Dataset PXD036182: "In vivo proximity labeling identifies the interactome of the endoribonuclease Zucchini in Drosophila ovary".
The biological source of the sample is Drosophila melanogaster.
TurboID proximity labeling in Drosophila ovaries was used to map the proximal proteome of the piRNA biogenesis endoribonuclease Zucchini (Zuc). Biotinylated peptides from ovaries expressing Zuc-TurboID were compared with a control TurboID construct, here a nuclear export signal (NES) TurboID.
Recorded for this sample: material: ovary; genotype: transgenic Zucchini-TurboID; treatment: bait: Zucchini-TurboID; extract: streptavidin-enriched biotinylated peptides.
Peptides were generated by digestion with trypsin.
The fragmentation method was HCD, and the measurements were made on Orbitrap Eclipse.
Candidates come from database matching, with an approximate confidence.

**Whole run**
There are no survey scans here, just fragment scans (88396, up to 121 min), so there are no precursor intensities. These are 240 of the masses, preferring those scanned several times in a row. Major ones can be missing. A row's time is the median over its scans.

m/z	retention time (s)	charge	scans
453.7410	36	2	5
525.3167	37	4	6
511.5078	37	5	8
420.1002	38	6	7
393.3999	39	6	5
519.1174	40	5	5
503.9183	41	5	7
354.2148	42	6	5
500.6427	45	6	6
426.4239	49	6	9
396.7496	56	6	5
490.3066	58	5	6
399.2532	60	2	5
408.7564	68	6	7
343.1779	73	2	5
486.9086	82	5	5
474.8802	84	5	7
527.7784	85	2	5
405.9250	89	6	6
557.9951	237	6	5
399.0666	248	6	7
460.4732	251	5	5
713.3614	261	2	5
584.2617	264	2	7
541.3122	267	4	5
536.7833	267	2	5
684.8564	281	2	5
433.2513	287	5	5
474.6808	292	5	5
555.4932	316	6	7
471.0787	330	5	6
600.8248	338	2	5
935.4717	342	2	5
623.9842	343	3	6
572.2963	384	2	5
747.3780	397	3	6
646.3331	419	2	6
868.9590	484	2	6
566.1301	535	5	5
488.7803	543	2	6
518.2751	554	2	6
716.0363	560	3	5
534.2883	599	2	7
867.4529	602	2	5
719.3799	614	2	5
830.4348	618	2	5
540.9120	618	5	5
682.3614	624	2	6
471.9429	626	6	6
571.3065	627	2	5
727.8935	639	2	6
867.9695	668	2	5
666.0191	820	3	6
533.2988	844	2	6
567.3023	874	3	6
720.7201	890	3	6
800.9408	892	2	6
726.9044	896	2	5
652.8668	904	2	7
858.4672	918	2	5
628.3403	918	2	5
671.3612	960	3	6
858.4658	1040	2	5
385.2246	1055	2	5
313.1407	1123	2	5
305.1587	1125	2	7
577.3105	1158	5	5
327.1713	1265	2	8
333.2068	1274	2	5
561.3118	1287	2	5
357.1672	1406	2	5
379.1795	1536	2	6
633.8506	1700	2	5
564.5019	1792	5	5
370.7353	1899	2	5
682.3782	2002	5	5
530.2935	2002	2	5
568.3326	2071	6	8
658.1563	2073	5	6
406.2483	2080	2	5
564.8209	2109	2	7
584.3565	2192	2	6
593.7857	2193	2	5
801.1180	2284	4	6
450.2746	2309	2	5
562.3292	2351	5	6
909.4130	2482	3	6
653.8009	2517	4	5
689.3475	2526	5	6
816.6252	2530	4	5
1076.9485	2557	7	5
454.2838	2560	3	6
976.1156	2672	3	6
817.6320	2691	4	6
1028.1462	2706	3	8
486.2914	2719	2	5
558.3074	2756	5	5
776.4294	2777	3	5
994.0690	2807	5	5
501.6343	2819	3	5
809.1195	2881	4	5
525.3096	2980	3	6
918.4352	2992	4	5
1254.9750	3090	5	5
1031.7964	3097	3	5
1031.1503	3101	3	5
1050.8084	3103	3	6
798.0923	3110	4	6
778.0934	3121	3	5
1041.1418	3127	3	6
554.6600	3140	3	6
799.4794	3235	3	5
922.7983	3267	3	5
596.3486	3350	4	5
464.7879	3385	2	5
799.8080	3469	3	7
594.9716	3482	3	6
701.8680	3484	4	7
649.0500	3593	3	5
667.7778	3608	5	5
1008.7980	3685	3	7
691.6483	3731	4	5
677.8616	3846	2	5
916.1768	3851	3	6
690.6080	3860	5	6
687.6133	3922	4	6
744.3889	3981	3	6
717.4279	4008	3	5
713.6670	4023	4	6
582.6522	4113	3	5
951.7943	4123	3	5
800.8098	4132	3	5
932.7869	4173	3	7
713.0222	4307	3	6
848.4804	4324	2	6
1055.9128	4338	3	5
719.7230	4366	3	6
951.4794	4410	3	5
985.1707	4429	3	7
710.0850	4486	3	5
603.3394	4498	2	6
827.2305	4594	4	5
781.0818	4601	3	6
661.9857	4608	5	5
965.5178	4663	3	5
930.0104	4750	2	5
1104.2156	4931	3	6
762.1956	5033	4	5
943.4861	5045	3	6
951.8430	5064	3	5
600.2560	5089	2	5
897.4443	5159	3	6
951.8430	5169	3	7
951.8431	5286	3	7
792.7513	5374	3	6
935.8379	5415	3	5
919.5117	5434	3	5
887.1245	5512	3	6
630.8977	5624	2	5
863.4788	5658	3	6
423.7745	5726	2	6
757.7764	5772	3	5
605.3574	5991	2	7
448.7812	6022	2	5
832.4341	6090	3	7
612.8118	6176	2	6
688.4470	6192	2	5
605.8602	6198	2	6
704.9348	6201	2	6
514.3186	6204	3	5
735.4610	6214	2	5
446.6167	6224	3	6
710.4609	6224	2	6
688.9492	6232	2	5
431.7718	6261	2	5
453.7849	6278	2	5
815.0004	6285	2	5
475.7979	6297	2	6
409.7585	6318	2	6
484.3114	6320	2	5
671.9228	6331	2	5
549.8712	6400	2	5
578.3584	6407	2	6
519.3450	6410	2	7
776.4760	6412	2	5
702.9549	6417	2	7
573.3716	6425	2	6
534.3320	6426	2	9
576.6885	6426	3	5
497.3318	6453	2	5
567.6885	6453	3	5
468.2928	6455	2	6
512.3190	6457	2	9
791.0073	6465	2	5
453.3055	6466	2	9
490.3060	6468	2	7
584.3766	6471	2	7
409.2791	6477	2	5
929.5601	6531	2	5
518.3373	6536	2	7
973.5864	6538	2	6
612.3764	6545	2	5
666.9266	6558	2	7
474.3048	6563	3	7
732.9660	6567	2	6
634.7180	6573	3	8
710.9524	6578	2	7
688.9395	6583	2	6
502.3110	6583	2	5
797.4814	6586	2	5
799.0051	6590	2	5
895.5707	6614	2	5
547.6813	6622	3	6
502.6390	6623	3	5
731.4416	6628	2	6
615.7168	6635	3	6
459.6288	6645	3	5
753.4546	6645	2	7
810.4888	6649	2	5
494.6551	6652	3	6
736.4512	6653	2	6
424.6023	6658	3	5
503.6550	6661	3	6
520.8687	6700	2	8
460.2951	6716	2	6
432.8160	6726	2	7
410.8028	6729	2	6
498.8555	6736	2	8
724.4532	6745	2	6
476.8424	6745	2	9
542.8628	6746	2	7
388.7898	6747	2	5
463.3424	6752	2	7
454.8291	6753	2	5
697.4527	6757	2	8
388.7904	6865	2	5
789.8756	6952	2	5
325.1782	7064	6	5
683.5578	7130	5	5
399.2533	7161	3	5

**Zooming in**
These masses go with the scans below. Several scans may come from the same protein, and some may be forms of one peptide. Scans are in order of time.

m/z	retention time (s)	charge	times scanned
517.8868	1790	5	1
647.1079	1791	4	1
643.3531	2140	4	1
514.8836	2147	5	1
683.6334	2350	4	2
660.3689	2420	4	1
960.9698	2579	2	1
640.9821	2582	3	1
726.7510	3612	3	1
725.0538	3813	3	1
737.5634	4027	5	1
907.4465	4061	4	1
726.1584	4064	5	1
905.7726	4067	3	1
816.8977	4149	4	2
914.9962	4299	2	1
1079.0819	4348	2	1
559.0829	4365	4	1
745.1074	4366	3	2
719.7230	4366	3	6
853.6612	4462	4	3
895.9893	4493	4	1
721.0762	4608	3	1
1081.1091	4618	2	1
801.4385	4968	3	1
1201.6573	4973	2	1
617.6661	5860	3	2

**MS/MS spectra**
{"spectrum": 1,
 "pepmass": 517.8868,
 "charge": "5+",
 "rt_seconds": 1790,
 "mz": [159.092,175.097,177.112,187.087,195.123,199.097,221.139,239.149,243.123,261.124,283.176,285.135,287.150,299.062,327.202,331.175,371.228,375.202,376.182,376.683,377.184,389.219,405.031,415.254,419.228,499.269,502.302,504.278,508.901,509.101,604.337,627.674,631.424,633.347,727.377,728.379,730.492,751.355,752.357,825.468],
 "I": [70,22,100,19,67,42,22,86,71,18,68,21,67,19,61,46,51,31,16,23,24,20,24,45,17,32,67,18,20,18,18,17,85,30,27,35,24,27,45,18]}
Peak identities: imm. W = 159.092 | b3 = 389.219 | b4 = 502.302 | y15+++ = 604.337 | y5 = 631.424 | y16+++ = 633.347 | y6 = 730.492
Candidates: {"KPYIWSYSRLNMTNTVLSKRK": 0.90}
Protein: Bifunctional glutamate/proline--tRNA ligase (GluProRS, P28668)

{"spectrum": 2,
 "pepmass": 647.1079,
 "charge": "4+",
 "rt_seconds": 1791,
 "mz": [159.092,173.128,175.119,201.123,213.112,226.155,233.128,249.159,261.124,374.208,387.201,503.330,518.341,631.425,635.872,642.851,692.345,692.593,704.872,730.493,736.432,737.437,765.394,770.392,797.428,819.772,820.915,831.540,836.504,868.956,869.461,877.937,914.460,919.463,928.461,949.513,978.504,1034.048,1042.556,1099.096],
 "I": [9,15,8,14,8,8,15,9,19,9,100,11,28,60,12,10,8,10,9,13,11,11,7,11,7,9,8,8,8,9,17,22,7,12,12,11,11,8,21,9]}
Peak identities: imm. W = 159.092 | int(TV-CO) = 173.128 | int(TV) = 201.123 | b2 = 226.155 | int(PY-CO) = 233.128 | int(PY) = 261.124 | int(PYI) = 374.208 | int(IWS) = 387.201 | y4 = 518.341 | y5 = 631.425 | precursor-NH3++++ = 642.851 | b11++ = 704.872 | y6 = 730.493 | b12++ = 770.392 | y20+++ = 819.772 | b13++ = 820.915 | y7 = 831.540 | b14++ = 877.937 | b15-H2O++ = 919.463 | b15++ = 928.461 | y16++ = 949.513 | y17-NH3++ = 1034.048 | y17++ = 1042.556 | y18++ = 1099.096
Candidates: {"KPYIWSYSRLNMTNTVLSKRK": 0.99}
Protein: Bifunctional glutamate/proline--tRNA ligase (GluProRS, P28668)

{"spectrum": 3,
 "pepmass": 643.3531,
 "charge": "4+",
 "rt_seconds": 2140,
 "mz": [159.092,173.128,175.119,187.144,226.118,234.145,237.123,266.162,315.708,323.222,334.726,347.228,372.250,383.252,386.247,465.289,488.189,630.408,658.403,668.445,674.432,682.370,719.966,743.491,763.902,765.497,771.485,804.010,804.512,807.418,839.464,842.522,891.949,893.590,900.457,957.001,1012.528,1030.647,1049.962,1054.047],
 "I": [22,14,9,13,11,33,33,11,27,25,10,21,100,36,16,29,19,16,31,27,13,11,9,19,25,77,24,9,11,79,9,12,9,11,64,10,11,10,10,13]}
Peak identities: imm. W = 159.092 | y2 = 234.145 | y3 = 347.228 | b6++ = 386.247 | a5 = 630.408 | b5 = 658.403 | y12++ = 682.370 | a6 = 743.491 | y13++ = 763.902 | b6 = 771.485 | y14++ = 807.418 | b13++ = 839.464 | y15-NH3++ = 891.949 | y15++ = 900.457 | y16++ = 957.001 | b16++ = 1012.528 | b17-H2O++ = 1054.047
Candidates: {"LRKPYIWSYSRLNMTNTVLSK": 0.90}
Protein: Bifunctional glutamate/proline--tRNA ligase (GluProRS, P28668)

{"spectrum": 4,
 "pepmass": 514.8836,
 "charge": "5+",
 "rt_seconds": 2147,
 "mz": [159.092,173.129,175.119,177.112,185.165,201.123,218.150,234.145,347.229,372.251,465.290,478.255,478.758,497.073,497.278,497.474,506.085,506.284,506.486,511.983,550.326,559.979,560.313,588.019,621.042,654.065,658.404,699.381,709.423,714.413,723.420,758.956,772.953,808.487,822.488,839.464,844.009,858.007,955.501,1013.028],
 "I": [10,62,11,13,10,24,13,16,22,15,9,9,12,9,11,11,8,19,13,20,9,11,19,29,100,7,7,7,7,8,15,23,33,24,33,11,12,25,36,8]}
Same neutral mass as scan 3, in a different charge state and at about the same time. Recurring here: that scan's b5, b13++, y2 and y3.
Peak identities: imm. W = 159.092 | y2 = 234.145 | y3 = 347.229 | b13+++ = 559.979 | b13+++ iso1 = 560.313 | b5 = 658.404 | b13++ = 839.464 | b15++ = 955.501
Candidates: {"LRKPYIWSYSRLNMTNTVLSK": 0.90}
Protein: Bifunctional glutamate/proline--tRNA ligase (GluProRS, P28668)

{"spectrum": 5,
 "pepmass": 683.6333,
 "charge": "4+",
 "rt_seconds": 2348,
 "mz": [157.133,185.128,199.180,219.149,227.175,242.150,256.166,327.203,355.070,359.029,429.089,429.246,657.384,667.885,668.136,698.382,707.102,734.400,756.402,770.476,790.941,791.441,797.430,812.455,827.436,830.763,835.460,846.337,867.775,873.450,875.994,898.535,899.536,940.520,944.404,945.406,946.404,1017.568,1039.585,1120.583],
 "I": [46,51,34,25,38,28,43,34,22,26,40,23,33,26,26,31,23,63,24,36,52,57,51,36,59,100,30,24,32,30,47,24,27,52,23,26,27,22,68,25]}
Peak identities: a2 = 157.133 | b2 = 185.128 | int(AAV) = 242.150 | b3 = 256.166 | b4 = 327.203 | b9 = 698.382 | y14++ = 734.400 | y6 = 756.402 | y15++ = 790.941 | y15++ iso1 = 791.441 | y7 = 827.436 | y17++ = 875.994 | y8 = 940.520 | y20++ = 1017.568 | y9 = 1039.585
Candidates: {"ALAAVSGGAPSVGIIASNGVVIATENKHK": 0.90}
Protein: Proteasome subunit alpha type-2 (Prosalpha2, P40301)

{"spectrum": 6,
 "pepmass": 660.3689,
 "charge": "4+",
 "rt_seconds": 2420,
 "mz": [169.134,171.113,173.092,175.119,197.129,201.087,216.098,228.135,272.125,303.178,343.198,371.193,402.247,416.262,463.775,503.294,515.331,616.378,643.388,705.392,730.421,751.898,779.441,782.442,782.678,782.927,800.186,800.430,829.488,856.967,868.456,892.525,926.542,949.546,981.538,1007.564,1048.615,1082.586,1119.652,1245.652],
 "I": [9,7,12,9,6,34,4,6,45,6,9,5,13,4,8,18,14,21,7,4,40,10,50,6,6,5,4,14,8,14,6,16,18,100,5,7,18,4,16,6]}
Peak identities: int(PV-CO) = 169.134 | y1 = 175.119 | int(PV) = 197.129 | int(SQ) = 216.098 | int(VQ) = 228.135 | y2 = 303.178 | y3 = 402.247 | y8++ = 463.775 | y4 = 515.331 | y5 = 643.388 | b6 = 705.392 | y6 = 730.421 | b12++ = 751.898 | b20+++ = 779.441 | b13++ = 800.430 | y7 = 829.488 | b14++ = 856.967 | b7 = 868.456 | y8 = 926.542 | b8 = 981.538 | b9 = 1082.586 | y10-NH3 = 1119.652 | b10 = 1245.652
Candidates: {"KIAQTYYLTYKEPIPVSQLVQR": 0.99}
Protein: Proteasome subunit alpha type-2 (Prosalpha2, P40301)

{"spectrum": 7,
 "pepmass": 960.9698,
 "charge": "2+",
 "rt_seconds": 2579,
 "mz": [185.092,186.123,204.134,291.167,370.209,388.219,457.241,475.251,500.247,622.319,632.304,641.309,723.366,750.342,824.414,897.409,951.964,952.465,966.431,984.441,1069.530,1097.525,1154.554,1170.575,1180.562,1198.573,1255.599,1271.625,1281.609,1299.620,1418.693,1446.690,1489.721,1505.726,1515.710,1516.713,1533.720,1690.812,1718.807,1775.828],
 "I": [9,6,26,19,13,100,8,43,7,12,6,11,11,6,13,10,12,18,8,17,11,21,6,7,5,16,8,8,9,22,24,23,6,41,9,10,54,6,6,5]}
Peak identities: int(SP) = 185.092 | y2-H2O = 186.123 | y2 = 204.134 | y3 = 291.167 | y4-H2O = 370.209 | y4 = 388.219 | y5-H2O = 457.241 | y5 = 475.251 | b4 = 500.247 | y6 = 622.319 | b11-H2O++ = 641.309 | y7 = 723.366 | b6 = 750.342 | y8 = 824.414 | b7 = 897.409 | precursor-H2O++ = 951.964 | precursor-NH3++ = 952.465 | b8-H2O = 966.431 | b8 = 984.441 | a9 = 1069.530 | b9 = 1097.525 | a10 = 1170.575 | b10-H2O = 1180.562 | b10 = 1198.573 | a11 = 1271.625 | b11-H2O = 1281.609 | b11 = 1299.620 | a12 = 1418.693 | b12 = 1446.690 | a13 = 1505.726 | b13-H2O = 1515.710 | b13-H2O iso1 = 1516.713 | b13 = 1533.720
Candidates: {"(ac)-ATERYSFSLTTFSPSGK": 0.99}
Protein: Proteasome subunit alpha type-2 (Prosalpha2, P40301)

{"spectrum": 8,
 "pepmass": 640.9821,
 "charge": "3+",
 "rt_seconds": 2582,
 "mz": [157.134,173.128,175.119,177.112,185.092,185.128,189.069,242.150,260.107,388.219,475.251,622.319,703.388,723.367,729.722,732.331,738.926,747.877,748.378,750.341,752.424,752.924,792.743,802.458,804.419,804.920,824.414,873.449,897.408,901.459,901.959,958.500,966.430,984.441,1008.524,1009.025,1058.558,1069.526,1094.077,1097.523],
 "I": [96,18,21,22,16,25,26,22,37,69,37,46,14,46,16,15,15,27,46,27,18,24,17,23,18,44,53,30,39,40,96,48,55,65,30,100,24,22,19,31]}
Same neutral mass as scan 7, in a different charge state and at about the same time. Recurring here: scan 7's b7, b8, b9, y4, y5, y6, y7 and y8.
Peak identities: y4 = 388.219 | y5 = 475.251 | y6 = 622.319 | y7 = 723.367 | b6-H2O = 732.331 | b6 = 750.341 | y8 = 824.414 | b7 = 897.408 | b8-H2O = 966.430 | b8 = 984.441 | a9 = 1069.526 | b9 = 1097.523
Candidates: {"(ac)-ATERYSFSLTTFSPSGK": 0.99}
Protein: Proteasome subunit alpha type-2 (Prosalpha2, P40301)

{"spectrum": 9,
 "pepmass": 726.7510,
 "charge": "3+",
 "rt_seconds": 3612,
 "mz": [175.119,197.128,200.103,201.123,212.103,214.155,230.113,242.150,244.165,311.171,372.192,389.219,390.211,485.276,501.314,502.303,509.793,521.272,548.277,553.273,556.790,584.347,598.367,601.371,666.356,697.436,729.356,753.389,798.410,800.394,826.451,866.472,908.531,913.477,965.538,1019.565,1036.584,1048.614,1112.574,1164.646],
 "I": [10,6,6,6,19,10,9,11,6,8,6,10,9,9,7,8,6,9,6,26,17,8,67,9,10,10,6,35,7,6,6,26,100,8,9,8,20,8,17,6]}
Peak identities: y1 = 175.119 | int(VP) = 197.128 | int(AQ) = 200.103 | int(PN) = 212.103 | a2 = 214.155 | int(QT) = 230.113 | b2 = 242.150 | int(PNV) = 311.171 | b3-NH3 = 372.192 | b3 = 389.219 | b4-NH3 = 485.276 | y5 = 501.314 | b4 = 502.303 | b5-NH3 = 584.347 | y6 = 598.367 | b5 = 601.371 | y7 = 697.436 | y9 = 908.531 | y10-NH3 = 1019.565 | y10 = 1036.584 | y11 = 1164.646
Candidates: {"QLFLVLAQTQQPNVPGVLGR": 0.99}
Protein: Complex I assembly factor Egm, mitochondrial (Egm, Q5U117)

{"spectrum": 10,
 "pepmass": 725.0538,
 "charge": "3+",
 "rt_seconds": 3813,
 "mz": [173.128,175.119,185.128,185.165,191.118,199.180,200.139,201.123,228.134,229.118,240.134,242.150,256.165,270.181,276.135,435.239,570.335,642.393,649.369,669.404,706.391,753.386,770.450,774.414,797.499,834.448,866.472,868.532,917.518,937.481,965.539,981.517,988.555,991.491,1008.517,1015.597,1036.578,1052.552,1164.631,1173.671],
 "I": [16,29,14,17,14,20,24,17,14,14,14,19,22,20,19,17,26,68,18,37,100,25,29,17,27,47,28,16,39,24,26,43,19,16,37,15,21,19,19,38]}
Peak identities: y1 = 175.119 | b3 = 256.165 | y3 = 435.239 | y6-CH4SO = 642.393 | y5 = 649.369 | y6 = 706.391 | y7-CH4SO = 770.450 | b7 = 774.414 | y7 = 834.448 | y8-CH4SO = 917.518 | b8 = 937.481 | y8 = 981.517 | y9-CH4SO = 988.555 | b9-NH3 = 991.491 | b9 = 1008.517 | y9 = 1052.552
Candidates: {"AALLNQYYALAFQGTLIM(ox)R": 0.99}
Protein: Bifunctional glutamate/proline--tRNA ligase (GluProRS, P28668)
Probable co-eluting peptide: VGLIDETANNKEEAIEKC(cam)VAFIGTFAKVNPLAR (5+), giving b3 = 270.181 | y5 = 570.335 | y6 = 669.404 | y7 = 797.499 | y8 = 868.532 | y9 = 1015.597 | y11 = 1173.671

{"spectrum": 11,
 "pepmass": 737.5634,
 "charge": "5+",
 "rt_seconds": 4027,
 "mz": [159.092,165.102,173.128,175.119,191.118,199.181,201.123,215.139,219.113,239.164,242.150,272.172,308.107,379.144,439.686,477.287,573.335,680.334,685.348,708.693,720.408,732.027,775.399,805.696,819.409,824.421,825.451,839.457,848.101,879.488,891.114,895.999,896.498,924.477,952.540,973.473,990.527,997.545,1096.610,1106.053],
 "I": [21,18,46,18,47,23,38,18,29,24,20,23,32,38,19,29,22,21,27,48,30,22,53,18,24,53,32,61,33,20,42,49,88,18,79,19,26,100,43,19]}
Peak identities: a2 = 191.118 | b2 = 219.113 | y6 = 680.334 | y20+++ = 708.693 | y22+++ = 775.399 | y23+++ = 824.421 | y24+++ = 848.101 | y25+++ = 891.114 | y21++ = 1106.053
Candidates: {"FAGGDYTTTVEAFISASGRAIQGATSH(cam)HLGQNFSK": 0.15, "FAGGDYTTTVEAFISASGRAIQGATSHH(cam)LGQNFSK": 0.15, "something unlisted": 0.70}
The fragments leave the site open.
Protein: Bifunctional glutamate/proline--tRNA ligase (GluProRS, P28668), if the peptide is right

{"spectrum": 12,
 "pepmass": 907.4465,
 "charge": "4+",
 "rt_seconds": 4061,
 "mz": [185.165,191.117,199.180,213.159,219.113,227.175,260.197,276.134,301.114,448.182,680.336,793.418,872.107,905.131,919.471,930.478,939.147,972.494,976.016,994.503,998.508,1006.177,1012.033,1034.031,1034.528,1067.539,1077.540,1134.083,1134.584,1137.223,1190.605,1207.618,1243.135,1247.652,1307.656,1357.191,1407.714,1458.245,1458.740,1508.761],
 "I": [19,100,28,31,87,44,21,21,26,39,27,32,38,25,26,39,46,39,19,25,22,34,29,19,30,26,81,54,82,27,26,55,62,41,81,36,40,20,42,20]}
Peak identities: a2 = 191.117 | b2 = 219.113 | b3 = 276.134 | int(AGGD) = 301.114 | b5 = 448.182 | y6 = 680.336 | y7 = 793.418 | y25+++ = 872.107 | y26+++ = 905.131 | y8 = 930.478 | y28+++ = 972.494 | y19++ = 998.508 | y29+++ = 1006.177 | y20++ = 1034.031 | y20++ iso1 = 1034.528 | y9 = 1067.539 | y21++ = 1077.540 | y22++ = 1134.083 | y22++ iso1 = 1134.584 | y23++ = 1207.618 | y24++ = 1243.135 | y25++ = 1307.656 | y26++ = 1357.191 | y27++ = 1407.714 | y28++ = 1458.245 | y28++ iso1 = 1458.740 | y29++ = 1508.761
Candidates: {"FAGGDYTTTVEAFISASGRAIQGATSHHLGQNFSK": 0.99}
Protein: Bifunctional glutamate/proline--tRNA ligase (GluProRS, P28668)

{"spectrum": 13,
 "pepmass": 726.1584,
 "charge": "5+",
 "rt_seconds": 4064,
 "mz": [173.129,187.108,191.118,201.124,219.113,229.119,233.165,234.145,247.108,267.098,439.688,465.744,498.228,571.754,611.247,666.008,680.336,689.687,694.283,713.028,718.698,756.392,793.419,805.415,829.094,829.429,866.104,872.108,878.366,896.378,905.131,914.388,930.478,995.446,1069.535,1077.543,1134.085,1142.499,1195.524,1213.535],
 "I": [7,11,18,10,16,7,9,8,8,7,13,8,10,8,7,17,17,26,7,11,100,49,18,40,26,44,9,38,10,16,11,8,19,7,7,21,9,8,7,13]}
Same neutral mass as scan 12, at another charge and at about the same time. Recurring here: that scan's b2, y6, y7, y8, y21++, y22++, y25+++ and y26+++.
Peak identities: int(TV-CO) = 173.129 | a2 = 191.118 | int(TV) = 201.124 | b2 = 219.113 | int(VE) = 229.119 | y2 = 234.145 | y8++ = 465.744 | b6 = 611.247 | y19+++ = 666.008 | y6 = 680.336 | y20+++ = 689.687 | b7-H2O = 694.283 | y21+++ = 718.698 | y22+++ = 756.392 | y7 = 793.419 | y23+++ = 805.415 | y24+++ = 829.094 | y24+++ iso1 = 829.429 | y25+++ = 872.108 | b9-H2O = 896.378 | y26+++ = 905.131 | b9 = 914.388 | y8 = 930.478 | b10-H2O = 995.446 | y21++ = 1077.543 | y22++ = 1134.085 | b11 = 1142.499 | b12-H2O = 1195.524 | b12 = 1213.535
Candidates: {"FAGGDYTTTVEAFISASGRAIQGATSHHLGQNFSK": 0.90}
Protein: Bifunctional glutamate/proline--tRNA ligase (GluProRS, P28668)

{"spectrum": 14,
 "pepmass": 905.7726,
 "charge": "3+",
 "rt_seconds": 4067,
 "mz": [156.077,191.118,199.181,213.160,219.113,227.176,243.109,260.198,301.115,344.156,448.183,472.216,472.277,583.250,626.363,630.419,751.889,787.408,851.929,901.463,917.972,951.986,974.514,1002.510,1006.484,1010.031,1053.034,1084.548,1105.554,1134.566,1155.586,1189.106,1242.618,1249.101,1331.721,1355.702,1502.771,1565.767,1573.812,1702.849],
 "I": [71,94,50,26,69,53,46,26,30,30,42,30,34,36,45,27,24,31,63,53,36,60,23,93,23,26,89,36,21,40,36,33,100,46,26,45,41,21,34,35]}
Relative to scan 12, this peptide measures about 911.46 Da lighter. Recurring here: scan 12's b2 and b5. Shifted by that mass, divided by the ion's charge: scan 12's y9 to 156.077 (y1 here), y23++ to 751.889 (y15++ here), y24++ to 787.408 (y16++ here), y25++ to 851.929 (y17++ here), y26++ to 901.463 (y18++ here).
Peak identities: y1 = 156.077 | a2 = 191.118 | b2 = 219.113 | y2 = 243.109 | int(AGGD) = 301.115 | y3 = 344.156 | b5 = 448.183 | y5 = 472.216 | y6-NH3 = 583.250 | y15++ = 751.889 | y16++ = 787.408 | y17++ = 851.929 | y18++ = 901.463 | y19++ = 951.986 | y20++ = 1002.510 | y21++ = 1053.034 | y11 = 1084.548 | y22++ = 1134.566 | y12 = 1155.586 | y13 = 1242.618 | y25++ = 1249.101 | y14 = 1355.702 | y15 = 1502.771 | y16 = 1573.812 | y17 = 1702.849
Candidates: {"FAGGDYTTTVEAFISASGRAIQGATSH": 0.99}
Protein: Bifunctional glutamate/proline--tRNA ligase (GluProRS, P28668)

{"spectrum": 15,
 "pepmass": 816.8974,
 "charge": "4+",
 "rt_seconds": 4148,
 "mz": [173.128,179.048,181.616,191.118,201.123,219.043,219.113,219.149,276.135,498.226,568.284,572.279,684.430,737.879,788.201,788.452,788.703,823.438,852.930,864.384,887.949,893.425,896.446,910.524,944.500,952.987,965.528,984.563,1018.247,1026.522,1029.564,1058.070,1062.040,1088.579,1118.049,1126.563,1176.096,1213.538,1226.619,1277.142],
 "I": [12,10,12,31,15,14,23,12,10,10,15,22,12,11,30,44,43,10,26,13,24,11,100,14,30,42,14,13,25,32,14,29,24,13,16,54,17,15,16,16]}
Relative to scan 13, the neutral mass is about 362.20 Da lighter. The peaks in common include scan 13's b2 and b12. Moved by the same mass, divided by the ion's charge: scan 13's y8 to 568.284 (y5 here), y21++ to 896.446 (y18++ here), y22++ to 952.987 (y19++ here).
Peak identities: int(TV-CO) = 173.128 | a2 = 191.118 | int(TV) = 201.123 | b2 = 219.113 | b3 = 276.135 | y5 = 568.284 | y17++ = 852.930 | y8 = 893.425 | y18++ = 896.446 | y19++ = 952.987 | y20++ = 1026.522 | y21++ = 1062.040 | y22-NH3++ = 1118.049 | y22++ = 1126.563 | y23++ = 1176.096 | b12 = 1213.538 | y24++ = 1226.619 | y25++ = 1277.142
Candidates: {"FAGGDYTTTVEAFISASGRAIQGATSHHLGQN": 0.90}
Protein: Bifunctional glutamate/proline--tRNA ligase (GluProRS, P28668)

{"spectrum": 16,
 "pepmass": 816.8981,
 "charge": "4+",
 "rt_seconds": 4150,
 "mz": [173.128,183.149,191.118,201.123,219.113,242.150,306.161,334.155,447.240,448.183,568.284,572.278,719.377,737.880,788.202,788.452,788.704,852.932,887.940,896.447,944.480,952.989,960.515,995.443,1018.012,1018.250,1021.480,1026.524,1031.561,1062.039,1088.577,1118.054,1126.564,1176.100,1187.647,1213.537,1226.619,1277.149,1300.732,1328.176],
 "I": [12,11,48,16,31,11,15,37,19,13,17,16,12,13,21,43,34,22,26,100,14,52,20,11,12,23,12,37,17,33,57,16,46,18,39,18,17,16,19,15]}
Same precursor as scan 15 and at about the same time. Recurring here: scan 15's y18++, y19++, y20++, y21++, y22++, y23++, y24++ and y25++.
Peak identities: int(TV-CO) = 173.128 | a2 = 191.118 | int(TV) = 201.123 | b2 = 219.113 | int(IQ) = 242.150 | b5 = 448.183 | y5 = 568.284 | y17++ = 852.932 | y18-NH3++ = 887.940 | y18++ = 896.447 | y19-NH3++ = 944.480 | y19++ = 952.989 | b10-H2O = 995.443 | y20-NH3++ = 1018.012 | y10 = 1021.480 | y20++ = 1026.524 | y21++ = 1062.039 | y22-NH3++ = 1118.054 | y22++ = 1126.564 | y23++ = 1176.100 | b12 = 1213.537 | y24++ = 1226.619 | y25++ = 1277.149
Candidates: {"FAGGDYTTTVEAFISASGRAIQGATSHHLGQN": 0.90}
Protein: Bifunctional glutamate/proline--tRNA ligase (GluProRS, P28668)

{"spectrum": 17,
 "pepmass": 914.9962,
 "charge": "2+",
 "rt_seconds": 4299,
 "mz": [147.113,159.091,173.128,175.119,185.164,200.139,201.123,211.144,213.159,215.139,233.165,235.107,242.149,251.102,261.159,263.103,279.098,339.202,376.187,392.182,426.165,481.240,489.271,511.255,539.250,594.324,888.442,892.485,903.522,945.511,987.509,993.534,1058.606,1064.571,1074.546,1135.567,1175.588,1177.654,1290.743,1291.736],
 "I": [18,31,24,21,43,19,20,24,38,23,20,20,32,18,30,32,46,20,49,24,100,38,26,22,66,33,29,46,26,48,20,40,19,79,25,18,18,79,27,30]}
Peak identities: y1 = 147.113 | int(FL-CO) = 233.165 | int(DF-CO) = 235.107 | int(LQ) = 242.149 | a2 = 251.102 | int(FL) = 261.159 | int(DF) = 263.103 | b2 = 279.098 | int(DFL) = 376.187 | b3 = 426.165 | y4 = 481.240 | int(DFLI) = 489.271 | a4 = 511.255 | b4 = 539.250 | y5 = 594.324 | y8 = 892.485 | y9 = 993.534 | y10 = 1064.571 | y11 = 1177.654 | y12 = 1290.743 | y12 iso1 = 1291.736
Candidates: {"YDFLIIATGLQLNYGK": 0.99}
Protein: Sulfide:quinone oxidoreductase, mitochondrial (Sqor, Q9VZF6)

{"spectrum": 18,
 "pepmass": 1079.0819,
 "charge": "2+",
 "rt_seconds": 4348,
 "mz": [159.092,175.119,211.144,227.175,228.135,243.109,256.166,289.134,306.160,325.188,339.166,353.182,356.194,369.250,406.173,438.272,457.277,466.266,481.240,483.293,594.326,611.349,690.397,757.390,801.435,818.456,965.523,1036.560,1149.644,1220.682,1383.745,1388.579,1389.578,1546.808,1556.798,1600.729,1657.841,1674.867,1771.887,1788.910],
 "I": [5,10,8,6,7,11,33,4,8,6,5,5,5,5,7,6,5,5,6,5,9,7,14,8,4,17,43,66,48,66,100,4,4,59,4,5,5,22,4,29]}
Compared with scan 10, the neutral mass is about 15.99 Da lighter. The peaks in common include that scan's b3 and y1. Moved by the same mass: scan 10's y6 to 690.397, y7 to 818.456, y8 to 965.523, y9 to 1036.560.
Peak identities: y1 = 175.119 | int(LL) = 227.175 | int(LN) = 228.135 | int(NQ) = 243.109 | b3 = 256.166 | y2-NH3 = 289.134 | y2 = 306.160 | int(LNQ) = 356.194 | b4 = 369.250 | int(NQY) = 406.173 | b5-NH3 = 466.266 | b5 = 483.293 | b6-NH3 = 594.326 | b6 = 611.349 | y6 = 690.397 | b7-NH3 = 757.390 | y7-NH3 = 801.435 | y7 = 818.456 | y8 = 965.523 | y9 = 1036.560 | y10 = 1149.644 | y11 = 1220.682 | y12 = 1383.745 | y13 = 1546.808 | y14-NH3 = 1657.841 | y14 = 1674.867 | y15-NH3 = 1771.887 | y15 = 1788.910
Candidates: {"AALLNQYYALAFQGTLIMR": 0.99}
Protein: Bifunctional glutamate/proline--tRNA ligase (GluProRS, P28668)

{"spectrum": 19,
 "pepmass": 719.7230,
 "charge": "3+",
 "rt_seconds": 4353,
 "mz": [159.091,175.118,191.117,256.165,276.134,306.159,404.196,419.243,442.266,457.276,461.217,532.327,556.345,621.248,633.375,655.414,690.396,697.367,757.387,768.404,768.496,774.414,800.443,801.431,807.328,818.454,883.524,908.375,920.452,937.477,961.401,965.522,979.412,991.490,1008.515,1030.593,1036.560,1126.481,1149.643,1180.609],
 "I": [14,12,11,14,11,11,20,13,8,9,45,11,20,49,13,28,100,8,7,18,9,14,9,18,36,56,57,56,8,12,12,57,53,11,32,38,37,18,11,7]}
The same neutral mass as scan 18, in a different charge state and at about the same time. Shared peaks include scan 18's b3, y1, y2, y6, y7, y8, y9 and y10.
Peak identities: y1 = 175.118 | b3 = 256.165 | int(FQ) = 276.134 | y2 = 306.159 | y3 = 419.243 | y4 = 532.327 | y5 = 633.375 | y6 = 690.396 | b7-NH3 = 757.387 | b7 = 774.414 | y7-H2O = 800.443 | y7-NH3 = 801.431 | y7 = 818.454 | b8-NH3 = 920.452 | b8 = 937.477 | y8 = 965.522 | b9-NH3 = 991.490 | b9 = 1008.515 | y9 = 1036.560 | y10 = 1149.643
Candidates: {"AALLNQYYALAFQGTLIMR": 0.99}
Protein: Bifunctional glutamate/proline--tRNA ligase (GluProRS, P28668)
Probable co-eluting peptide: ASGKLVVLDFFATWC(cam)GPC(cam)K (3+), giving y3 = 404.196 | b5 = 457.276 | y4 = 461.217 | b6 = 556.345 | y5 = 621.248 | b7 = 655.414 | b8 = 768.496 | y6 = 807.328 | b9 = 883.524 | y7 = 908.375 | y8 = 979.412 | b10 = 1030.593 | y9 = 1126.481

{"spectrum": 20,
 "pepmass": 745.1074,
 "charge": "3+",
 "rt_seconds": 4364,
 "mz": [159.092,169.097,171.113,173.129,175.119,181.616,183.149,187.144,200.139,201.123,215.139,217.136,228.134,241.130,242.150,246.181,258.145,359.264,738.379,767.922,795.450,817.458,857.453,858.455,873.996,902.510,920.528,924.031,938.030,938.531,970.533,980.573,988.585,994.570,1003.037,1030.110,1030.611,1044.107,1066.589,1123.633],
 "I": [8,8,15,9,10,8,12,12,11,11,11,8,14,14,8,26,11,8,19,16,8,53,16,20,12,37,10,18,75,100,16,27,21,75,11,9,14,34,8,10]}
Peak identities: int(LG) = 171.113 | int(SL-CO) = 173.129 | int(LT-CO) = 187.144 | int(SL) = 201.123 | int(LT) = 215.139 | b2-NH3 = 241.130 | int(IGA) = 242.150 | y2 = 246.181 | int(SLG) = 258.145 | y3 = 359.264 | b13++ = 767.922 | b14++ = 817.458 | b15++ = 873.996 | b16++ = 902.510 | b17++ = 938.030 | b17++ iso1 = 938.531 | y18++ = 988.585 | b18++ = 994.570 | b19++ = 1044.107
Candidates: {"TRPFEYLRLTSLGVIGALVK": 0.90}
Protein: CCR4-NOT transcription complex subunit 9 (Rcd-1, Q7JVP2)

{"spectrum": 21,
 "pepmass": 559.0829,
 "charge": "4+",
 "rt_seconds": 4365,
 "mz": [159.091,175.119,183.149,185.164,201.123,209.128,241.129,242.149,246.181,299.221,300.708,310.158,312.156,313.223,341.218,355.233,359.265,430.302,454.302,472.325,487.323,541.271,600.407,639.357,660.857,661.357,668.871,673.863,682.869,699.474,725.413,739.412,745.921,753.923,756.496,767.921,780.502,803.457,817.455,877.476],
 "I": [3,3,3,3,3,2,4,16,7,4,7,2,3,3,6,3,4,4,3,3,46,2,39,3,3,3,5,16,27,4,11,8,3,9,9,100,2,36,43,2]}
Same neutral mass as scan 20, in a different charge state and at about the same time. The peaks in common include scan 20's b13++, b14++, y2 and y3.
Peak identities: int(SL) = 201.123 | b2-NH3 = 241.129 | int(IGA) = 242.149 | y2 = 246.181 | y6++ = 300.708 | int(VIGA) = 341.218 | int(IGAL) = 355.233 | y3 = 359.265 | y4 = 430.302 | y5 = 487.323 | y6 = 600.407 | b10++ = 639.357 | b11-H2O++ = 673.863 | b11++ = 682.869 | y7 = 699.474 | b12++ = 739.412 | y8 = 756.496 | b13++ = 767.921 | b14++ = 817.455
Candidates: {"TRPFEYLRLTSLGVIGALVK": 0.90}
Protein: CCR4-NOT transcription complex subunit 9 (Rcd-1, Q7JVP2)

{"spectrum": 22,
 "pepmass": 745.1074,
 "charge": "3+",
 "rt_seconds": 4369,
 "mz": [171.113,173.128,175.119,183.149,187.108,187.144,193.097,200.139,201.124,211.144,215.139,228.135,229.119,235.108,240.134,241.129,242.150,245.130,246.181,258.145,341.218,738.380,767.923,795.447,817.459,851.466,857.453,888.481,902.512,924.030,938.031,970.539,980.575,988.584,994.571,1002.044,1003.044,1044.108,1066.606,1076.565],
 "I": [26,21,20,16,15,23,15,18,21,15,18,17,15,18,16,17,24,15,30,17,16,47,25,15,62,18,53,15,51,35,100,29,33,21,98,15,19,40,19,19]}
The same precursor as scan 20 and at about the same time. Recurring here: scan 20's b13++, b14++, b16++, b17++, b18++, b19++, y2 and y18++.
Peak identities: int(LG) = 171.113 | int(SL-CO) = 173.128 | int(LT-CO) = 187.144 | int(SL) = 201.124 | int(LT) = 215.139 | int(SLG-H2O) = 240.134 | b2-NH3 = 241.129 | int(IGA) = 242.150 | int(PF) = 245.130 | y2 = 246.181 | int(SLG) = 258.145 | int(VIGA) = 341.218 | b13++ = 767.923 | b14++ = 817.459 | b16++ = 902.512 | b17++ = 938.031 | y18++ = 988.584 | b18++ = 994.571 | b19++ = 1044.108
Candidates: {"TRPFEYLRLTSLGVIGALVK": 0.90}
Protein: CCR4-NOT transcription complex subunit 9 (Rcd-1, Q7JVP2)

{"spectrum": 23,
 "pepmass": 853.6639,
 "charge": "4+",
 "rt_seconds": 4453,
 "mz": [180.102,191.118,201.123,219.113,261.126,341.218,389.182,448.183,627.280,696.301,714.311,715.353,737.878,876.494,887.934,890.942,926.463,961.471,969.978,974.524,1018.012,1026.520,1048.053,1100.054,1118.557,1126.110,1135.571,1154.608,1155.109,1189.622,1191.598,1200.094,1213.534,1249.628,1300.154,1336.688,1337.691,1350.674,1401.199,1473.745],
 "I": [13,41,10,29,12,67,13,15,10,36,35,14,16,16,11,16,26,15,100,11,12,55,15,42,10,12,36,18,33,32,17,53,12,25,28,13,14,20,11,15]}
Relative to scan 16, this peptide measures about 147.06 Da heavier. The peaks in common include that scan's b2, b5 and b12. Moved by the same mass, divided by the ion's charge: that scan's y5 to 715.353 (y6 here), y17++ to 926.463 (y18++ here), y18++ to 969.978 (y19++ here), y19++ to 1026.520 (y20++ here), y20++ to 1100.054 (y21++ here).
Peak identities: a2 = 191.118 | int(TV) = 201.123 | b2 = 219.113 | b5 = 448.183 | y6 = 715.353 | y17++ = 890.942 | y18++ = 926.463 | y19-NH3++ = 961.471 | y19++ = 969.978 | y20-NH3++ = 1018.012 | y20++ = 1026.520 | y21++ = 1100.054 | y22++ = 1135.571 | y23++ = 1200.094 | b12 = 1213.534 | y24++ = 1249.628 | y25++ = 1300.154 | y26++ = 1350.674 | y27++ = 1401.199
Candidates: {"FAGGDYTTTVEAFISASGRAIQGATSHHLGQNF": 0.90}
Protein: Bifunctional glutamate/proline--tRNA ligase (GluProRS, P28668)

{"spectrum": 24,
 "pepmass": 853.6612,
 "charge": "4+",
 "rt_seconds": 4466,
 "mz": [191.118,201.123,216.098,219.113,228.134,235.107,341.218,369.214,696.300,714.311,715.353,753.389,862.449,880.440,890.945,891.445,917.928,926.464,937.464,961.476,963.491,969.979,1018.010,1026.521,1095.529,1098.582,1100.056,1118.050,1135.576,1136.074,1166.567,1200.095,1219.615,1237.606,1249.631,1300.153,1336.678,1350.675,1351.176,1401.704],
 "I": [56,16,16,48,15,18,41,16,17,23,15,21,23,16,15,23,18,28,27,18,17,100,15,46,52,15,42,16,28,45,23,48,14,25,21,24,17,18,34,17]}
Same precursor as scan 23 and at about the same time. Recurring here: scan 23's y19++, y20++, y21++, y22++, y23++, y24++, y25++ and y26++.
Peak identities: a2 = 191.118 | int(TV) = 201.123 | int(ASG) = 216.098 | b2 = 219.113 | y6 = 715.353 | y17++ = 890.945 | y17++ iso1 = 891.445 | y18++ = 926.464 | y19++ = 969.979 | y20-NH3++ = 1018.010 | y20++ = 1026.521 | y21++ = 1100.056 | y22++ = 1135.576 | y22++ iso1 = 1136.074 | y23++ = 1200.095 | y24++ = 1249.631 | y25++ = 1300.153 | y26++ = 1350.675 | y26++ iso1 = 1351.176
Candidates: {"FAGGDYTTTVEAFISASGRAIQGATSHHLGQNF": 0.90}
Protein: Bifunctional glutamate/proline--tRNA ligase (GluProRS, P28668)

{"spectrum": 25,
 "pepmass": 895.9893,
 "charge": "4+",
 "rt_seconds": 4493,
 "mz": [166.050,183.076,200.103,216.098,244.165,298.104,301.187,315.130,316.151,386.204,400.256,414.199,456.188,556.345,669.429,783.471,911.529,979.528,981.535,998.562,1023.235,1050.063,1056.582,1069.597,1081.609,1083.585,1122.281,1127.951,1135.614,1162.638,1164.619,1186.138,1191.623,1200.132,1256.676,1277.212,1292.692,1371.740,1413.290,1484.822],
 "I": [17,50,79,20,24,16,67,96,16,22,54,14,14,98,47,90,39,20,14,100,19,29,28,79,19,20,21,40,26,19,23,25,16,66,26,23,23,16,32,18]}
Peak identities: b2-NH3 = 183.076 | b2 = 200.103 | int(SQ) = 216.098 | y2 = 244.165 | b3-NH3 = 298.104 | y3 = 301.187 | b3 = 315.130 | int(DVT) = 316.151 | a4 = 386.204 | y4 = 400.256 | b4 = 414.199 | y6 = 556.345 | y7 = 669.429 | y8 = 783.471 | y9 = 911.529 | y10-NH3 = 981.535 | y10 = 998.562 | y29+++ = 1056.582 | y11 = 1069.597 | y31+++ = 1127.951 | y21++ = 1162.638 | b20++ = 1164.619 | b21-NH3++ = 1191.623 | b21++ = 1200.132 | b22++ = 1256.676 | y23++ = 1277.212
Candidates: {"AQDVTLESAITKYFTLRQVYAIASQNLGVVGPK": 0.99}
Protein: Complex I assembly factor Egm, mitochondrial (Egm, Q5U117)

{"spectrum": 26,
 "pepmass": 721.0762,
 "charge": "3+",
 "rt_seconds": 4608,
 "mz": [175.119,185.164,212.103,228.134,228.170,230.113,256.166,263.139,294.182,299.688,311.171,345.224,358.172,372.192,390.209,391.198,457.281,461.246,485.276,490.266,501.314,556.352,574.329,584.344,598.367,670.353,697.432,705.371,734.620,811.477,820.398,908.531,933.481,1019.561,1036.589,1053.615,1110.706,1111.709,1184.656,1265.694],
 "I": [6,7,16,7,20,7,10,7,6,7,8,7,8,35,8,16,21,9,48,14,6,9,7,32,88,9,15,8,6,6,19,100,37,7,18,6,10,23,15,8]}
Compared with scan 9, the neutral mass is about 17.02 Da lighter. Recurring here: scan 9's y1, y5, y6, y9 and y10. Moved by the same mass: that scan's b3 to 372.192, b4 to 485.276, b5 to 584.344.
Peak identities: y1 = 175.119 | int(PN) = 212.103 | int(QT) = 230.113 | y6++ = 299.688 | int(PNV) = 311.171 | y3 = 345.224 | int(QTQ) = 358.172 | b3 = 372.192 | a4 = 457.281 | b4 = 485.276 | y5 = 501.314 | a5 = 556.352 | b5 = 584.344 | y6 = 598.367 | b6 = 697.432 | y8 = 811.477 | y9 = 908.531 | y10-NH3 = 1019.561 | y10 = 1036.589 | y12 = 1265.694
Candidates: {"(pyro)-QLFLVLAQTQQPNVPGVLGR": 0.99}
Protein: Complex I assembly factor Egm, mitochondrial (Egm, Q5U117)

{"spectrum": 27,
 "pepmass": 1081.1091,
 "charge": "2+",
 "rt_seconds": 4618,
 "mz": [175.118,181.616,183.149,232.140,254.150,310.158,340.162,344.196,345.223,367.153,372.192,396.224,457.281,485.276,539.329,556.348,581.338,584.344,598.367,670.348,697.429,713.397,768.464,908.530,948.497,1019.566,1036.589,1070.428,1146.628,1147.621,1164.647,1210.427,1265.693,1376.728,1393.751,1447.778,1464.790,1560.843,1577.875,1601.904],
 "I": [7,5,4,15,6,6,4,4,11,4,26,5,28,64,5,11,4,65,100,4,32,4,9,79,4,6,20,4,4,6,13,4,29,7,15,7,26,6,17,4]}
Same neutral mass as scan 26, in a different charge state and at about the same time. Recurring here: scan 26's b5, b6, y1, y3, y6, y9, y10 and y12.
Peak identities: y1 = 175.118 | y2 = 232.140 | int(VPG) = 254.150 | int(QPN) = 340.162 | a3 = 344.196 | y3 = 345.223 | b3 = 372.192 | a4 = 457.281 | b4 = 485.276 | a5 = 556.348 | y6-NH3 = 581.338 | b5 = 584.344 | y6 = 598.367 | b6 = 697.429 | b7 = 768.464 | y9 = 908.530 | y10-NH3 = 1019.566 | y10 = 1036.589 | y11-NH3 = 1147.621 | y11 = 1164.647 | y12 = 1265.693 | y13-NH3 = 1376.728 | y13 = 1393.751 | b13 = 1464.790 | y15-NH3 = 1560.843 | y15 = 1577.875
Candidates: {"(pyro)-QLFLVLAQTQQPNVPGVLGR": 0.99}
Protein: Complex I assembly factor Egm, mitochondrial (Egm, Q5U117)

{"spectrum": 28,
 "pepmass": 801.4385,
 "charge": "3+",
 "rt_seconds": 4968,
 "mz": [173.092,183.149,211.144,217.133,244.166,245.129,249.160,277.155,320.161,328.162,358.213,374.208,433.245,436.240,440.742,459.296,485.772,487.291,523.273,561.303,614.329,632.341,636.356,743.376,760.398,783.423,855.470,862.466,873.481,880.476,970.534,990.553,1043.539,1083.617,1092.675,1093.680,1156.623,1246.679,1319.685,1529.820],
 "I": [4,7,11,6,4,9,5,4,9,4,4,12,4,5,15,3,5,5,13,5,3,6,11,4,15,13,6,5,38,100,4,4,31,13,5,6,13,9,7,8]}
Peak identities: b2 = 173.092 | int(IP-CO) = 183.149 | int(IP) = 211.144 | int(PF-CO) = 217.133 | int(PF) = 245.129 | int(LY-CO) = 249.160 | int(LY) = 277.155 | b3 = 320.161 | int(QAQ) = 328.162 | int(PFL) = 358.213 | int(PLY) = 374.208 | b4 = 433.245 | y4 = 436.240 | y8++ = 440.742 | int(IPLY) = 487.291 | y5 = 523.273 | b5 = 561.303 | b6-H2O = 614.329 | b6 = 632.341 | y6 = 636.356 | b7-NH3 = 743.376 | b7 = 760.398 | y7 = 783.423 | b8-H2O = 855.470 | y8-H2O = 862.466 | b8 = 873.481 | y8 = 880.476 | b9 = 970.534 | y9 = 1043.539 | b10 = 1083.617 | y10 = 1156.623 | b11 = 1246.679 | y11 = 1319.685 | y13 = 1529.820
Candidates: {"TAFLQAQIPLYLYPFLSTTSK": 0.99}
Protein: CCR4-NOT transcription complex subunit 9 (Rcd-1, Q7JVP2)

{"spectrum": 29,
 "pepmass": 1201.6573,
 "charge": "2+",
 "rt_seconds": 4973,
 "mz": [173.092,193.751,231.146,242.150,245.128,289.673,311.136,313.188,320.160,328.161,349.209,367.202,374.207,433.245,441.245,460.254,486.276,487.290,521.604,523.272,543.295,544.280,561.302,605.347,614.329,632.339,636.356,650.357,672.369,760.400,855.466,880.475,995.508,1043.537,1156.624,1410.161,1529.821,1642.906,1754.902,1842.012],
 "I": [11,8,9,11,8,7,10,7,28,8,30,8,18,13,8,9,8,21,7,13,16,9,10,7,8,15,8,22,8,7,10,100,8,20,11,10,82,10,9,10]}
The same neutral mass as scan 28, at another charge and at about the same time. The peaks in common include that scan's b6, b7, y5, y6, y8, y9, y10 and y13.
Peak identities: b2 = 173.092 | int(LQ) = 242.150 | int(PF) = 245.128 | int(LQA) = 313.188 | b3 = 320.160 | int(QAQ) = 328.161 | int(PLY) = 374.207 | b4 = 433.245 | int(LQAQ) = 441.245 | int(AFLQ) = 460.254 | int(IPLY) = 487.290 | y5 = 523.272 | b5-H2O = 543.295 | b5-NH3 = 544.280 | b5 = 561.302 | b6-H2O = 614.329 | b6 = 632.339 | y6 = 636.356 | int(PLYLY) = 650.357 | b7 = 760.400 | b8-H2O = 855.466 | y8 = 880.475 | y9 = 1043.537 | y10 = 1156.624 | y13 = 1529.821 | y14 = 1642.906 | y16 = 1842.012
Candidates: {"TAFLQAQIPLYLYPFLSTTSK": 0.99}
Protein: CCR4-NOT transcription complex subunit 9 (Rcd-1, Q7JVP2)

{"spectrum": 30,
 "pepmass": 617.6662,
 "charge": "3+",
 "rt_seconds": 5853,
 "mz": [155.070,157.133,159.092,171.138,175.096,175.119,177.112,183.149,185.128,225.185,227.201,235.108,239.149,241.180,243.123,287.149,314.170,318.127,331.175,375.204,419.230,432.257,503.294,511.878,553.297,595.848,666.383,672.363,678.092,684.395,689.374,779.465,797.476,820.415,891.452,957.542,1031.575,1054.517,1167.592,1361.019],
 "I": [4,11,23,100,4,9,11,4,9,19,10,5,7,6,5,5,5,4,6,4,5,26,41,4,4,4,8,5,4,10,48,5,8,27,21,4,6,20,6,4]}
Peak identities: a2 = 157.133 | imm. W = 159.092 | y1 = 175.119 | b2 = 185.128 | int(YA) = 235.108 | b3 = 314.170 | int(MW) = 318.127 | y4 = 432.257 | y5 = 503.294 | b6-H2O = 553.297 | b7-H2O = 666.383 | b7 = 684.395 | y6 = 689.374 | b8-H2O = 779.465 | b8 = 797.476 | y7 = 820.415 | y8 = 891.452 | b10 = 1031.575 | y9 = 1054.517 | y10 = 1167.592
Candidates: {"LAEVGTLIYAMWASVAR": 0.99}
Protein: Complex I assembly factor Egm, mitochondrial (Egm, Q5U117)

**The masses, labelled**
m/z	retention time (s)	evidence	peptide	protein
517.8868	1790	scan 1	KPYIWSYSRLNMTNTVLSKRK	GluProRS
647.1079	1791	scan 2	KPYIWSYSRLNMTNTVLSKRK	GluProRS
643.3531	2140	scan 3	LRKPYIWSYSRLNMTNTVLSK	GluProRS
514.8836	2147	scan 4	LRKPYIWSYSRLNMTNTVLSK	GluProRS
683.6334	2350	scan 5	ALAAVSGGAPSVGIIASNGVVIATENKHK	Prosalpha2
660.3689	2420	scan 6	KIAQTYYLTYKEPIPVSQLVQR	Prosalpha2
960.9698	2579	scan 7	(ac)-ATERYSFSLTTFSPSGK	Prosalpha2
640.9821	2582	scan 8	(ac)-ATERYSFSLTTFSPSGK	Prosalpha2
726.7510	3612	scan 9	QLFLVLAQTQQPNVPGVLGR	Egm
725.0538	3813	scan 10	AALLNQYYALAFQGTLIM(ox)R	GluProRS
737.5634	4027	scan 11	FAGGDYTTTVEAFISASGRAIQGATSH(cam)HLGQNFSK (only a guess)	GluProRS, if the peptide is right
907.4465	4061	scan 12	FAGGDYTTTVEAFISASGRAIQGATSHHLGQNFSK	GluProRS
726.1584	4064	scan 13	FAGGDYTTTVEAFISASGRAIQGATSHHLGQNFSK	GluProRS
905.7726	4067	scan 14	FAGGDYTTTVEAFISASGRAIQGATSH	GluProRS
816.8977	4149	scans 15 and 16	FAGGDYTTTVEAFISASGRAIQGATSHHLGQN	GluProRS
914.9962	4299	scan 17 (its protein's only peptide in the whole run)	YDFLIIATGLQLNYGK	Sqor (rests on one peptide)
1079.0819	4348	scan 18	AALLNQYYALAFQGTLIMR	GluProRS
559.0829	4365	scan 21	TRPFEYLRLTSLGVIGALVK	Rcd-1
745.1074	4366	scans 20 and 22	TRPFEYLRLTSLGVIGALVK	Rcd-1
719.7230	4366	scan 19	AALLNQYYALAFQGTLIMR	GluProRS
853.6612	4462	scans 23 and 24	FAGGDYTTTVEAFISASGRAIQGATSHHLGQNF	GluProRS
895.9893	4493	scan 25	AQDVTLESAITKYFTLRQVYAIASQNLGVVGPK	Egm
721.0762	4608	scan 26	(pyro)-QLFLVLAQTQQPNVPGVLGR	Egm
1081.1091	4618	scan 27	(pyro)-QLFLVLAQTQQPNVPGVLGR	Egm
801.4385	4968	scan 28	TAFLQAQIPLYLYPFLSTTSK	Rcd-1
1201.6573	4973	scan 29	TAFLQAQIPLYLYPFLSTTSK	Rcd-1
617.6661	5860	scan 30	LAEVGTLIYAMWASVAR	Egm

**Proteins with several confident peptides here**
- Scans 1, 2, 3, 4, 10, 12, 13, 14, 15, 16, 18, 19, 23 and 24: 7 peptides of Bifunctional glutamate/proline--tRNA ligase (GluProRS, P28668). These scans cover residues 223-241, 421-443 and 1417-1451 of its 1714 residues. Scan 11 may belong here too.
- Scans 5, 6, 7 and 8: 3 peptides of Proteasome subunit alpha type-2 (Prosalpha2, P40301). These scans cover residues 2-18, 25-53 and 92-113 of its 234 residues.
- Scans 9, 25, 26, 27 and 30: 3 peptides of Complex I assembly factor Egm, mitochondrial (Egm, Q5U117). These scans cover residues 241-260, 392-424 and 551-567 of its 639 residues.
- Scans 20, 21, 22, 28 and 29: 2 peptides of CCR4-NOT transcription complex subunit 9 (Rcd-1, Q7JVP2). These scans cover residues 113-153 of its 304 residues.